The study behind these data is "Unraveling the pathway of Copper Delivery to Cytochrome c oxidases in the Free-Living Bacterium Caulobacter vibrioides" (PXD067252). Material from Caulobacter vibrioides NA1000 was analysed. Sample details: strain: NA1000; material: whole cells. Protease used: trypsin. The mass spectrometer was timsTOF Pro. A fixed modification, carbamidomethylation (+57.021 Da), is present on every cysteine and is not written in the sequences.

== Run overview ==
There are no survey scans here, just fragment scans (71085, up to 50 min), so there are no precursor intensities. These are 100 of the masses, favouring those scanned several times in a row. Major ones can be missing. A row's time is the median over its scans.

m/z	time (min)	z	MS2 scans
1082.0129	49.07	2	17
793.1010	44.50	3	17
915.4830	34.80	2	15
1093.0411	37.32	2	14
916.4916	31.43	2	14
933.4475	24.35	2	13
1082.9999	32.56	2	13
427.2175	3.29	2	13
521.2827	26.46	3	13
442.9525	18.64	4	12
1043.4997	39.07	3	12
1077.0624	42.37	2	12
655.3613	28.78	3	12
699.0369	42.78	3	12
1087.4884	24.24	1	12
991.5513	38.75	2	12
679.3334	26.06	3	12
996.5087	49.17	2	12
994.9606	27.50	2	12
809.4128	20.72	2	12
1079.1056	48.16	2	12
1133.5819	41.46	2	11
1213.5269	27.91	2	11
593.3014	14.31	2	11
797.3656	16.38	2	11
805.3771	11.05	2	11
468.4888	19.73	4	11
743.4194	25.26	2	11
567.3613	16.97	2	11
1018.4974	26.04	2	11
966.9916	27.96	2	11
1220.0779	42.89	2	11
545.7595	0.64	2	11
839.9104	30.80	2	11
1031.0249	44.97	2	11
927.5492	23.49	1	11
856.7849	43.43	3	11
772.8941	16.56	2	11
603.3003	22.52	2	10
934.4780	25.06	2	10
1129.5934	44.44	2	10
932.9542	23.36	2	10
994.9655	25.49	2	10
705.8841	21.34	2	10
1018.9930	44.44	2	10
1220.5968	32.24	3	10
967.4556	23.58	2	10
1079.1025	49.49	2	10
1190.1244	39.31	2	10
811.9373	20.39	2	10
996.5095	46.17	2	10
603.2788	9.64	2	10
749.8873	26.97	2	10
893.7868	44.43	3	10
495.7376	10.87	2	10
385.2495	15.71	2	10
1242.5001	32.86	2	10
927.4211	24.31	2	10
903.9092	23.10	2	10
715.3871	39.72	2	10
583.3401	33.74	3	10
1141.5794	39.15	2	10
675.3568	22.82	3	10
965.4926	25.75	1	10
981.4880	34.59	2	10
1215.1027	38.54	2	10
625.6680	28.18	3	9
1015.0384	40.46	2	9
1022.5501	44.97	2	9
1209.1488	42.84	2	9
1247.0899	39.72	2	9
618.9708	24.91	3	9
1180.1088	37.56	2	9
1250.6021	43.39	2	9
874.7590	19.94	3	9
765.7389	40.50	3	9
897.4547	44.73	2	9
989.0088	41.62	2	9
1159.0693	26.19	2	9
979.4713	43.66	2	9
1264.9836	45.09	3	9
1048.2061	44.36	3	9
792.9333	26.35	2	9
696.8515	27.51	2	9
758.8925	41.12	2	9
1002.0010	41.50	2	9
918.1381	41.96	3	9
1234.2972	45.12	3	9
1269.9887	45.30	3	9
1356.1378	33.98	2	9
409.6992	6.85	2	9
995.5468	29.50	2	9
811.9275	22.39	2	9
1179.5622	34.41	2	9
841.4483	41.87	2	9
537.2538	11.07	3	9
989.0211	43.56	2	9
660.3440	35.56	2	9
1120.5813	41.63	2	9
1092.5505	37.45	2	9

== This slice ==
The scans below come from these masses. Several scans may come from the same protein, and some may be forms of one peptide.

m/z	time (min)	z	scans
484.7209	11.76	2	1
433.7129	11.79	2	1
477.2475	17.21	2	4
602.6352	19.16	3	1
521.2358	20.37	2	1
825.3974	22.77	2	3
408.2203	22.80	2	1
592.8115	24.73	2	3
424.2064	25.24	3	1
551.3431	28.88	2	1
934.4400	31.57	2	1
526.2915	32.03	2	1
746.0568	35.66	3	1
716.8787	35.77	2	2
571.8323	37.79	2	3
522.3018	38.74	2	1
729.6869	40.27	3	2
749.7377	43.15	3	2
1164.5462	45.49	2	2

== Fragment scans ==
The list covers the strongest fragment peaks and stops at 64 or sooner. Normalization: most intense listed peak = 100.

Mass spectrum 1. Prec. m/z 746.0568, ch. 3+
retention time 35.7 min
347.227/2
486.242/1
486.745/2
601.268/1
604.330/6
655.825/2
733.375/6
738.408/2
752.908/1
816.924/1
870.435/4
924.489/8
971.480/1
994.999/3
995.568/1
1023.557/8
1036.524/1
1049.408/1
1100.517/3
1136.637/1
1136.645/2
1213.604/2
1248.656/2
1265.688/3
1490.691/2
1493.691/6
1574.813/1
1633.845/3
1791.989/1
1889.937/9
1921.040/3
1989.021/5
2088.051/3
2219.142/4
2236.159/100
Best candidate: WEERPLLVIETHEGAEVTK - 0.99
Fragment ions:
y3 347.227
y9++ 486.242
b4 601.268
y6 604.330
y7 733.375
b13++ 816.924
y8 870.435
b7 924.489
y9 971.480
b17++ 994.999
a8 995.568
b8 1023.557
b18-H2O++ 1036.524
y10 1100.517
b9 1136.645
y11 1213.604
b10-NH3 1248.656
b10 1265.688
y16 1791.989
b16 1889.937
y17 1921.040
b17 1989.021
precursor 2236.159

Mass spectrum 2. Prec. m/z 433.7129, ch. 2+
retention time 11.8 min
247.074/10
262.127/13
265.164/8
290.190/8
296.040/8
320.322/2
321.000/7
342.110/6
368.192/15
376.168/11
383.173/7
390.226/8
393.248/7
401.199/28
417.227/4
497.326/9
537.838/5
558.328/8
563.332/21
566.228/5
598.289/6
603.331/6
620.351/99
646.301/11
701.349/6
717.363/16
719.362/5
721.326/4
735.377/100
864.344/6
Best candidate: MDGKPYR - 0.95
Fragment ions:
b2 247.074
y6++ 368.192
y3-H2O 417.227
y4 563.332
y5 620.351
y6-H2O 717.363
y6 735.377

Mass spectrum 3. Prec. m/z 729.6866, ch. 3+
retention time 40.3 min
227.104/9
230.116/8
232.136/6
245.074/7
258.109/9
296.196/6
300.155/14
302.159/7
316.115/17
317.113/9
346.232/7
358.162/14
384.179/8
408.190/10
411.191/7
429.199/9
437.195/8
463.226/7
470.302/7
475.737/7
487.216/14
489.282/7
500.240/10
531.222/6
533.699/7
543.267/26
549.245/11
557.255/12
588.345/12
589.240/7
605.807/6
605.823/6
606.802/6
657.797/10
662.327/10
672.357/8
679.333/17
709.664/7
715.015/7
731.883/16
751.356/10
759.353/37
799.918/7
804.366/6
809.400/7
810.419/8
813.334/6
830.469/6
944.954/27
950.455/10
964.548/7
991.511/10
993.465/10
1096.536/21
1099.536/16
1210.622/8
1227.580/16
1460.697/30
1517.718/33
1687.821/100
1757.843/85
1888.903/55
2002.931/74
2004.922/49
Best candidate: ALDEAGICFLFAQAHHGAMK - 0.99
Fragment ions:
internal-EAG 258.109
b3 300.155
internal-DEA 316.115
internal-LDE 358.162
b4-H2O 411.191
b4 429.199
y9++ 475.737
b5 500.240
y5 543.267
b6 557.255
y11++ 605.807
y12++ 679.333
y7 751.356
y13++ 759.353
y9 950.455
y18-NH3++ 993.465
y11 1210.622
y13 1517.718
y15 1687.821
y18 2002.931

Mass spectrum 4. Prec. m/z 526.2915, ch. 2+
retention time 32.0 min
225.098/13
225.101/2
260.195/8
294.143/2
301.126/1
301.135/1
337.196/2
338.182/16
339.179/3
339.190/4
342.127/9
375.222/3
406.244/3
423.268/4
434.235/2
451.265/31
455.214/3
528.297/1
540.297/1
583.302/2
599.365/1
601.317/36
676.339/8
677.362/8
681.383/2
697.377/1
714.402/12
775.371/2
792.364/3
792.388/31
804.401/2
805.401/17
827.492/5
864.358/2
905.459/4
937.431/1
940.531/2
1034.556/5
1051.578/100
Best candidate: not identified

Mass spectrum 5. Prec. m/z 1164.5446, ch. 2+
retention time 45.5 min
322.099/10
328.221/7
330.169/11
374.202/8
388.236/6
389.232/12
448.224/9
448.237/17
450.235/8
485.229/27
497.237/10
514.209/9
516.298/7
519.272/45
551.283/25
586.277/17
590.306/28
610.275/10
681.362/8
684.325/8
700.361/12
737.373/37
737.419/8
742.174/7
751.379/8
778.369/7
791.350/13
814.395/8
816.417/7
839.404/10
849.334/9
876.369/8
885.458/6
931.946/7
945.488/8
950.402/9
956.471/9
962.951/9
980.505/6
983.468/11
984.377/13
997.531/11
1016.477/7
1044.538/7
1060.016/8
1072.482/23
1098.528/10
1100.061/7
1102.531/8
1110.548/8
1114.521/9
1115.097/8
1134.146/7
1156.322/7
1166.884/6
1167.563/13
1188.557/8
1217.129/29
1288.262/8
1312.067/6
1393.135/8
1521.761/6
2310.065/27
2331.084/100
Best candidate: LADGQTLDDSDAELFFAACLR - 0.90
Fragment ions:
y3 448.237
b5 485.229
y4 519.272
b6 586.277
y5 590.306
b7-H2O 681.362
y6 737.373
b8 814.395
y8-NH3 980.505
y8 997.531
y19++ 1072.482

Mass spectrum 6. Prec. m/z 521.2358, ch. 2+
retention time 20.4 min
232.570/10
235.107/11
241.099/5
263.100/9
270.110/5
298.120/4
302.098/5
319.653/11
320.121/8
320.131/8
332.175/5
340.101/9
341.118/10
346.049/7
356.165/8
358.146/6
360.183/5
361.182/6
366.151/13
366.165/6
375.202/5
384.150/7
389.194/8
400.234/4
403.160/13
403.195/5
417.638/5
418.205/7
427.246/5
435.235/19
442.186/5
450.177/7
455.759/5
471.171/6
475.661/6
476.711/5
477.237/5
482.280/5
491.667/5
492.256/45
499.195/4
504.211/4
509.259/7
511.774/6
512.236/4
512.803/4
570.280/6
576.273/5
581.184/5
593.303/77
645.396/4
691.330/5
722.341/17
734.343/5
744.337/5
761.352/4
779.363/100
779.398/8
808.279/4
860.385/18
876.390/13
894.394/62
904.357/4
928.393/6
Best candidate: FDGETGPYR - 0.99
Fragment ions:
a2 235.107
b2 263.100
internal-DGE 302.098
b3 320.121
y3-NH3 418.205
y3 435.235
y4 492.256
precursor-H2O++ 512.236
y5-NH3 576.273
y5 593.303
y6 722.341
y7-H2O 761.352
y7 779.363
y8-H2O 876.390
y8 894.394

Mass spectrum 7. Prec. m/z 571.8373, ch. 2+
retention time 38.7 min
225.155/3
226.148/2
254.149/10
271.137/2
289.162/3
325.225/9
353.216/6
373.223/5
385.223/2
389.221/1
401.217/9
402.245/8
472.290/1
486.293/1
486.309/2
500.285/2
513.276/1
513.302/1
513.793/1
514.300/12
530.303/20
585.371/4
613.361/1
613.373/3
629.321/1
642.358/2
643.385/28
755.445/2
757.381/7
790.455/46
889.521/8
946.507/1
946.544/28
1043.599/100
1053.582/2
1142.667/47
Best candidate: VPGVFIQLGGR - 0.99
Fragment ions:
b3 254.149
y3 289.162
a4 325.225
b4 353.216
y4-NH3 385.223
internal-PGVF 401.217
y4 402.245
a5 472.290
b5 500.285
y5-NH3 513.276
y10-NH3++ 513.793
internal-PGVFI 514.300
y5 530.303
a6 585.371
b6 613.373
internal-PGVFIQ 642.358
y6 643.385
y7 790.455
y8 889.521
y9 946.544
y10 1043.599
precursor 1142.667

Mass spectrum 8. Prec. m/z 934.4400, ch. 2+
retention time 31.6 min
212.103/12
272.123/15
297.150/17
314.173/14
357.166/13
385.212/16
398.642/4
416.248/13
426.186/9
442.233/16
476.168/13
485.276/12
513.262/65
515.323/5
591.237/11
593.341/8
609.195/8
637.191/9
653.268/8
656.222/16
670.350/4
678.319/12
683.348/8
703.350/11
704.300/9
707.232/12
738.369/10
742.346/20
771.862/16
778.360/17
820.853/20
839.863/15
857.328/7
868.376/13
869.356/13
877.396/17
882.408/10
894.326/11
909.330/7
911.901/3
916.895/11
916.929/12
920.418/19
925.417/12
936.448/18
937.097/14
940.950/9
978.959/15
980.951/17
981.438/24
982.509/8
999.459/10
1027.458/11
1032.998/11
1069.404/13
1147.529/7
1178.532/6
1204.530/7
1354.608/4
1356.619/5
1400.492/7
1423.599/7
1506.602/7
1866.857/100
Best candidate: unassigned

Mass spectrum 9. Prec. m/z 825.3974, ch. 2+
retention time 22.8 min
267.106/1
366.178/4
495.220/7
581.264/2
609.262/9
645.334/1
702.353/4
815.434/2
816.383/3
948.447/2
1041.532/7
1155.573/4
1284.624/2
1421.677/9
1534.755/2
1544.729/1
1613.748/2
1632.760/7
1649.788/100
Best candidate: DIHENPELGNQEVR - 0.99
Fragment ions:
b3 366.178
b4 495.220
a5 581.264
b5 609.262
y5 645.334
y6 702.353
y7 815.434
precursor-H2O++ 816.383
b8 948.447
y9 1041.532
y10 1155.573
y11 1284.624
y12 1421.677
y13 1534.755
precursor 1649.788

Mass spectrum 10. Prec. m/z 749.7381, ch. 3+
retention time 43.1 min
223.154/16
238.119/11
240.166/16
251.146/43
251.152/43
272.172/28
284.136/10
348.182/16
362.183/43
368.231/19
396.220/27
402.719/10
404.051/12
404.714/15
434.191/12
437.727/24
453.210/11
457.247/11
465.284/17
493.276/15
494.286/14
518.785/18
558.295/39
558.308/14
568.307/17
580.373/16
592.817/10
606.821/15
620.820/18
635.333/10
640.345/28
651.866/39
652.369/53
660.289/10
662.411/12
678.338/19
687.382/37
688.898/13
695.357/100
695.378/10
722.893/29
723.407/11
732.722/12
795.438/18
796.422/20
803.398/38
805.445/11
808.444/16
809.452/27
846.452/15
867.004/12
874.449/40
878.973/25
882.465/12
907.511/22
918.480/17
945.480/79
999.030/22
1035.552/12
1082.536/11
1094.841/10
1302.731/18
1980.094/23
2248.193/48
Best candidate: HLELFYAAPGIGAVLHTANPR - 0.99
Fragment ions:
a2 223.154
b2 251.152
y2 272.172
y6++ 348.182
b3-H2O 362.183
b7++ 437.727
internal-FYAA 453.210
y4 457.247
a4 465.284
b4 493.276
y5 558.295
b11++ 606.821
b12++ 635.333
b5 640.345
y13++ 651.866
y13++ M+1 652.369
y6-NH3 678.338
y14++ 687.382
y6 695.357
y15++ 722.893
y16-H2O++ 795.438
b6 803.398
y7 808.444
a7 846.452
b7 874.449
y8 907.511
b8 945.480
y19++ 999.030
y10 1035.552
y13 1302.731

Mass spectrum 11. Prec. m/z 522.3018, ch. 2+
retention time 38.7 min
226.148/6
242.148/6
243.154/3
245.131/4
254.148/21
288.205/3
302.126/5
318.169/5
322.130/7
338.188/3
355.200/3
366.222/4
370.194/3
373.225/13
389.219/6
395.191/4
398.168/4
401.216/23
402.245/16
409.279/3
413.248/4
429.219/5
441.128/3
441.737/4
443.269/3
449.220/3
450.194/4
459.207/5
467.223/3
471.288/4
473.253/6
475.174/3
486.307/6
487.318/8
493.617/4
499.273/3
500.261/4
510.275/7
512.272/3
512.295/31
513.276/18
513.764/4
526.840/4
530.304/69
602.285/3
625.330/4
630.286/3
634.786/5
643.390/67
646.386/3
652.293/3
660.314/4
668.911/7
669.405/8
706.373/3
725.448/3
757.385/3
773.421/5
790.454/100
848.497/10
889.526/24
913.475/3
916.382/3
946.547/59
Compared with scan 7, this peptide measures about 99.07 Da lighter. The peaks in common include that scan's y4, y5, y6, y7, y8 and y9. Shifted by that mass: scan 7's b4 to 254.148 (b3 here), b5 to 401.216 (b4 here).
Best candidate: PGVFIQLGGR - 0.99
Fragment ions:
internal-IQ 242.148
b3 254.148
a4 373.225
internal-FIQ 389.219
b4 401.216
y4 402.245
y5-NH3 513.276
y5 530.304
b6-NH3 625.330
y6 643.390
y7-NH3 773.421
y7 790.454
y8 889.526
y9 946.547

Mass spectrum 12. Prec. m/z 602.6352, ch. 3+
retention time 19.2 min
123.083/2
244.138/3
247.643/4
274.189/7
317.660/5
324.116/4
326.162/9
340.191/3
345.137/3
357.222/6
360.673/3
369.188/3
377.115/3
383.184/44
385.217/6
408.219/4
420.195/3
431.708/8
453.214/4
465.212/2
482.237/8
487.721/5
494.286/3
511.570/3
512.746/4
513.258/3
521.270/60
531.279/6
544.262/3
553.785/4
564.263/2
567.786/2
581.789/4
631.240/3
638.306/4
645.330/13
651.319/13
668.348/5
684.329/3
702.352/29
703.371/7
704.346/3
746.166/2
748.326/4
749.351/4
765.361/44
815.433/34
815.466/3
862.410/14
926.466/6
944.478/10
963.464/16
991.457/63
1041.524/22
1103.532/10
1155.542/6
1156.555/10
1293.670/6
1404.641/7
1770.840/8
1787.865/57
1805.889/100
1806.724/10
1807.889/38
Compared with scan 9, the neutral mass is about 156.10 Da heavier. Recurring here: scan 9's y5, y6, y7 and y9. Shifted by that mass: that scan's b4 to 651.319 (b5 here), b5 to 765.361 (b6 here).
Best candidate: RDIHENPELGNQEVR - 0.99
Fragment ions:
a2 244.138
y2 274.189
b5++ 326.162
a3 357.222
b6++ 383.184
b3 385.217
y7++ 408.219
b7++ 431.708
b8-NH3++ 487.721
y9++ 521.270
y4 531.279
b9-NH3++ 544.262
b11++ 638.306
y5 645.330
b5 651.319
y6-H2O 684.329
y6 702.352
b6-NH3 748.326
b6 765.361
y7 815.433
b7 862.410
y8-H2O 926.466
y8 944.478
a8 963.464
b8 991.457
y9 1041.524
y12-NH3 1404.641
precursor 1805.889

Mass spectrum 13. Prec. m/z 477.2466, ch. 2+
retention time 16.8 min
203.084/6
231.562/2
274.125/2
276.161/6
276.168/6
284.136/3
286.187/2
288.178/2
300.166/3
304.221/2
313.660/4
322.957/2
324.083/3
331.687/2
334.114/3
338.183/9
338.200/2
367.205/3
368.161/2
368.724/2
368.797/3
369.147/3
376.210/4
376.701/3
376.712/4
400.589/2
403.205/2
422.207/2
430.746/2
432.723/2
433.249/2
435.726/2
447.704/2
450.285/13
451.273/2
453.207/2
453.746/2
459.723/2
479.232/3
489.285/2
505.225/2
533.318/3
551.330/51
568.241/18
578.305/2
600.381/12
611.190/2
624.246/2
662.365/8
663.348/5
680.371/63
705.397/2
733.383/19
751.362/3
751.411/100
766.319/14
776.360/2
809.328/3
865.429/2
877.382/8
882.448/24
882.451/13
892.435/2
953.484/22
Best candidate: AMAETFKR - 0.99
Fragment ions:
b2 203.084
b3 274.125
y4++ 276.168
y2-NH3 286.187
y5-H2O++ 331.687
y6-H2O++ 367.205
y6++ 376.210
y7-H2O++ 432.723
y3-NH3 433.249
y3 450.285
y4-H2O 533.318
y4 551.330
y5-H2O 662.365
y5-NH3 663.348
y5 680.371
y6 751.411
y7-NH3 865.429
y7 882.451
precursor 953.484

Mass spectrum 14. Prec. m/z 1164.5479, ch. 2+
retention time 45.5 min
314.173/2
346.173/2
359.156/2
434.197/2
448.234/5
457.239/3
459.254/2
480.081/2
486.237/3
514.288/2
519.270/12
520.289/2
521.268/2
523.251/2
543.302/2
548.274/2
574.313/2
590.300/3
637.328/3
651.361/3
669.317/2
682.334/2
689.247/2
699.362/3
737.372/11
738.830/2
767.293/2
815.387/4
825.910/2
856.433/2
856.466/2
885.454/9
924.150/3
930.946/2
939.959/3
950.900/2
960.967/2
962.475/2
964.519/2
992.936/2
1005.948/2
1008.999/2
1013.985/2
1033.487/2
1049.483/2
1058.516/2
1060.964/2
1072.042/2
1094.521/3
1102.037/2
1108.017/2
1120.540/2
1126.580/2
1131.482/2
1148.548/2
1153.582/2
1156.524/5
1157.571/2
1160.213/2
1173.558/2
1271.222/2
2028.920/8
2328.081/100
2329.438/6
The same precursor as scan 5 and at about the same time. Shared peaks include that scan's y3, y4, y5 and y6.
Best candidate: LADGQTLDDSDAELFFAACLR - 0.90
Fragment ions:
y3 448.234
y4 519.270
y5 590.300
b7-NH3 682.334
b7 699.362
y6 737.372
y18-H2O++ 1005.948
y20++ 1108.017
y9 1126.580
b11 1131.482
y18 2028.920
precursor 2328.081

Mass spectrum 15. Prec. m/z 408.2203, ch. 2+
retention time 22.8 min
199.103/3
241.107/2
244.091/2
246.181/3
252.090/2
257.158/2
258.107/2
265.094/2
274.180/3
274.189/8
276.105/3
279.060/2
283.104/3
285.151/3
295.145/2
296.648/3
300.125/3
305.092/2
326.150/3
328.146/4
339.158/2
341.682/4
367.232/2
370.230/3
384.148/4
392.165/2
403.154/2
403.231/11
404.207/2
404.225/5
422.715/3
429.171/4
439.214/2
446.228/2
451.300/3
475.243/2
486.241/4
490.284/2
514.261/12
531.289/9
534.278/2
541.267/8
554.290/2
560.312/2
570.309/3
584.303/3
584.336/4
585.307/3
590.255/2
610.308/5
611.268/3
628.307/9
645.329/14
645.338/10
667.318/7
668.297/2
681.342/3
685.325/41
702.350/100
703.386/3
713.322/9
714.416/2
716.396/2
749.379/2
Relative to scan 12, this peptide measures about 990.46 Da lighter. Shared peaks include that scan's y2, y4, y5 and y6.
Best candidate: LGNQEVR - 0.99
Fragment ions:
a3 257.158
internal-QE 258.107
y2 274.189
b3 285.151
y3 403.231
internal-GNQE 429.171
y4-NH3 514.261
y4 531.289
y5-NH3 628.307
y5 645.329
y6-NH3 685.325
y6 702.350

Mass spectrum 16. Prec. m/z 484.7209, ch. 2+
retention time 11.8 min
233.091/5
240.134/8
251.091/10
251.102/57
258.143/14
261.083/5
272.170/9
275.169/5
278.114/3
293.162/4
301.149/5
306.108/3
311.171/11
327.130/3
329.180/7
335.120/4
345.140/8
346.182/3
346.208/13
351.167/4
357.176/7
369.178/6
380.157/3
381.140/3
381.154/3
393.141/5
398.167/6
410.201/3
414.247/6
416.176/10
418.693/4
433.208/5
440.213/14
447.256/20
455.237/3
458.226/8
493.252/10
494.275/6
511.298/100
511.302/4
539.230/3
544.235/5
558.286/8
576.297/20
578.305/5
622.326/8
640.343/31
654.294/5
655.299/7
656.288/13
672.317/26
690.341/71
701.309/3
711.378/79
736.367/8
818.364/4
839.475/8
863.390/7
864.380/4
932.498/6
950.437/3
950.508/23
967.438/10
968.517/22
Best candidate: DYNETAQK - 0.99
Fragment ions:
a2 251.102
y2-NH3 258.143
b2-H2O 261.083
y2 275.169
internal-TAQ 301.149
internal-NET-H2O 327.130
y3-NH3 329.180
internal-NET 345.140
y3 346.208
b3 393.141
internal-NETA 416.176
y7-NH3++ 418.693
y4 447.256
y5-H2O 558.286
y5 576.297
y6 690.341
Probable co-eluting peptide: EKAEPAAPR (2+, m/z 484.76): y2 272.170, y4 414.247, b4 458.226, y5 511.298, y6 640.343, y7 711.378, y8 839.475

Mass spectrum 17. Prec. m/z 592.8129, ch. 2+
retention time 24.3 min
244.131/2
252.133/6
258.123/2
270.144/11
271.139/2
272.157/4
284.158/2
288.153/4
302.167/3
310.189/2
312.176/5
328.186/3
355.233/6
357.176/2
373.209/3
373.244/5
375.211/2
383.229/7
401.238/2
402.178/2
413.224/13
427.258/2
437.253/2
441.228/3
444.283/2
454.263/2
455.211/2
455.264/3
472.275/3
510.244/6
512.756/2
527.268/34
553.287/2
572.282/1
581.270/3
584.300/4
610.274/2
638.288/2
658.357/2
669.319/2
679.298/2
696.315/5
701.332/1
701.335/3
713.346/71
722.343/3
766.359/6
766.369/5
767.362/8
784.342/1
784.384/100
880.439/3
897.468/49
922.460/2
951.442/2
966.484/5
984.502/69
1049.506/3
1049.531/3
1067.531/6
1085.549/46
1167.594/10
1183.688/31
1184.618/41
Best candidate: VTSLAWNTHR - 0.99
Fragment ions:
internal-AW 258.123
b3-H2O 270.144
internal-SLA 272.157
b3 288.153
y2 312.176
y5++ 357.176
internal-TSLA 373.209
a4 373.244
b4-H2O 383.229
b4 401.238
internal-WNT 402.178
y3 413.224
a5 444.283
b5-H2O 454.263
b5 472.275
y4-NH3 510.244
y4 527.268
precursor-NH3++ 584.300
b6 658.357
y5-NH3 696.315
y5 713.346
y6-H2O 766.369
y6-NH3 767.362
y6 784.384
y7-NH3 880.439
y7 897.468
y8-H2O 966.484
y8 984.502
y9-H2O 1067.531
y9 1085.549
precursor 1184.618

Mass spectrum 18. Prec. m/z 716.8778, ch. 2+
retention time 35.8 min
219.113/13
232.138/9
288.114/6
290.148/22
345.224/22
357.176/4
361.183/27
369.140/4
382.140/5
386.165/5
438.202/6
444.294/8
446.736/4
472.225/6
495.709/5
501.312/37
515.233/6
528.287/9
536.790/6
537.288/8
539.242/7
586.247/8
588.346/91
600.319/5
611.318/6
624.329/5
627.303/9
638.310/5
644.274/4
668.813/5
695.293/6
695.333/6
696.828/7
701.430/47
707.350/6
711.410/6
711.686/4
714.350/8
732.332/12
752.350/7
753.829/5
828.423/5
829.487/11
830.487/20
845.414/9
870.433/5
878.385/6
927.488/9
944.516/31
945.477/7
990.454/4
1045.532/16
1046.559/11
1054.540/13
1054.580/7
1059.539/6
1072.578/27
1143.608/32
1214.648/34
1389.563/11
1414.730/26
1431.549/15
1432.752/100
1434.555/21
Best candidate: FAAAQDQLSGVLGR - 0.99
Fragment ions:
b2 219.113
y2 232.138
b3 290.148
y3 345.224
internal-DQL 357.176
b4 361.183
internal-AAQD 386.165
y4 444.294
y5 501.312
y10++ 536.790
y6 588.346
y7 701.430
b7 732.332
y8 829.487
b8 845.414
y9-NH3 927.488
y9 944.516
y10 1072.578
y11 1143.608
y12 1214.648
precursor 1432.752

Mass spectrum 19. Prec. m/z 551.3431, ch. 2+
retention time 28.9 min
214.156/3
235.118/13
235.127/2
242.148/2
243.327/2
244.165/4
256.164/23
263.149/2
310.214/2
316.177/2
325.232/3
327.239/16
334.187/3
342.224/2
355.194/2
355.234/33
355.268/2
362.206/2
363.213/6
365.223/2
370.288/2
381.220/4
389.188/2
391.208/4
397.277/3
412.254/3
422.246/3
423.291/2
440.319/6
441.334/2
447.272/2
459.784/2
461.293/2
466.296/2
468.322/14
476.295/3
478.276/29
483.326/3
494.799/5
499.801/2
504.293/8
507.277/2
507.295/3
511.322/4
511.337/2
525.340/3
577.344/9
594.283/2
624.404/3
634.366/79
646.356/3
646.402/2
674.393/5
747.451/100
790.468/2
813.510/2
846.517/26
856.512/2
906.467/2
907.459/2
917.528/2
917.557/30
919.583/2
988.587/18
Best candidate: IAAVIGVPHPK - 0.99
Fragment ions:
internal-PH 235.118
internal-AAV 242.148
y2 244.165
b3 256.164
a4 327.239
internal-VPH 334.187
b4 355.234
y3-H2O 363.213
y3 381.220
internal-GVPH 391.208
a5 440.319
b5 468.322
y4 478.276
y10++ 494.799
b6 525.340
y5 577.344
b7 624.404
y6 634.366
y7 747.451
y8 846.517
y9 917.557
y10 988.587

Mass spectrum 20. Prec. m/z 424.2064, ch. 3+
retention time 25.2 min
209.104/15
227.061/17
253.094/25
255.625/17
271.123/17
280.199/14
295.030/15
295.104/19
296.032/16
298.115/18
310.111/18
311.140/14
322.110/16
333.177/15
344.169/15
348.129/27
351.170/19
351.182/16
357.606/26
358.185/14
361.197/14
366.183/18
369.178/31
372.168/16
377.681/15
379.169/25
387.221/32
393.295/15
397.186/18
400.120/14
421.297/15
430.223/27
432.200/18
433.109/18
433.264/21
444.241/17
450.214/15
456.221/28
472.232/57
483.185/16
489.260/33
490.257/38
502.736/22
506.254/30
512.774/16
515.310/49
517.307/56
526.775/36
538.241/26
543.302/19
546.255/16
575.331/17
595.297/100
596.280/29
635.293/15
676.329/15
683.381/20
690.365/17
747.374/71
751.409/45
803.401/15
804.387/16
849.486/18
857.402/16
Best candidate: STAHAAGWQWR - 0.99
Fragment ions:
y2-NH3 344.169
y2 361.197
b4-H2O 379.169
b4 397.186
b5-H2O 450.214
y3-NH3 472.232
y3 489.260
y8++ 506.254
b7 596.280
y6 803.401
y7-NH3 857.402

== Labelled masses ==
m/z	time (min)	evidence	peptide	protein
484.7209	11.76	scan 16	DYNETAQK	LemA protein (A0A0H3CDF3)
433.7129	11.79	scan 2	MDGKPYR	Tryptophan halogenase (A0A0H3C4P5)
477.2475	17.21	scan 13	AMAETFKR	Long-chain-fatty-acid--CoA ligase (A0A0H3C3Z8)
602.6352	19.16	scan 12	RDIHENPELGNQEVR	N-acyl-L-amino acid amidohydrolase (A0A0H3C9C6)
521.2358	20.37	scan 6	FDGETGPYR	trpD
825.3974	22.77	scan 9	DIHENPELGNQEVR	N-acyl-L-amino acid amidohydrolase (A0A0H3C9C6)
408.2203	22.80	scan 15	LGNQEVR	N-acyl-L-amino acid amidohydrolase (A0A0H3C9C6)
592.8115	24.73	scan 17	VTSLAWNTHR	Long-chain-fatty-acid--CoA ligase (A0A0H3C3Z8)
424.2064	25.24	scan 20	STAHAAGWQWR	Tryptophan halogenase (A0A0H3C4P5)
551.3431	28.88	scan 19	IAAVIGVPHPK	Long-chain-fatty-acid--CoA ligase (A0A0H3C3Z8)
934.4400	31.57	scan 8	no label	-
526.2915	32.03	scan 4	no label	-
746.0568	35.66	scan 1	WEERPLLVIETHEGAEVTK	Long-chain-fatty-acid--CoA ligase (A0A0H3C3Z8)
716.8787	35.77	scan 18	FAAAQDQLSGVLGR	LemA protein (A0A0H3CDF3)
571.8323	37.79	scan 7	VPGVFIQLGGR	N-acyl-L-amino acid amidohydrolase (A0A0H3C9C6)
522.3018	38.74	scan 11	PGVFIQLGGR	N-acyl-L-amino acid amidohydrolase (A0A0H3C9C6)
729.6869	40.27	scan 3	ALDEAGICFLFAQAHHGAMK	trpD
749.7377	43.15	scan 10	HLELFYAAPGIGAVLHTANPR	Long-chain-fatty-acid--CoA ligase (A0A0H3C3Z8)
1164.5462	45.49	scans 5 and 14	LADGQTLDDSDAELFFAACLR	trpD

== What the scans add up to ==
- Scans 1, 10, 13, 17 and 19: 5 peptides of Long-chain-fatty-acid--CoA ligase (CCNA_00192, A0A0H3C3Z8). These scans cover residues 68-98, 309-316 and 462-491 of its 539 residues.
- Scans 2 and 20: 2 peptides of Tryptophan halogenase (CCNA_00828, A0A0H3C4P5). These scans cover residues 1-7 and 263-273 of its 504 residues.
- Scans 3, 5, 6 and 14: 3 peptides of Anthranilate phosphoribosyltransferase (trpD, B8GWP8). These scans cover residues 12-32, 143-162 and 280-288 of its 341 residues.
- Scans 7, 9, 11, 12 and 15: 5 peptides of N-acyl-L-amino acid amidohydrolase (CCNA_02540, A0A0H3C9C6). These scans cover residues 45-59 and 380-390 of its 432 residues.
- Scans 16 and 18: 2 peptides of LemA protein (CCNA_03568, A0A0H3CDF3). These scans cover residues 106-119 and 156-163 of its 216 residues.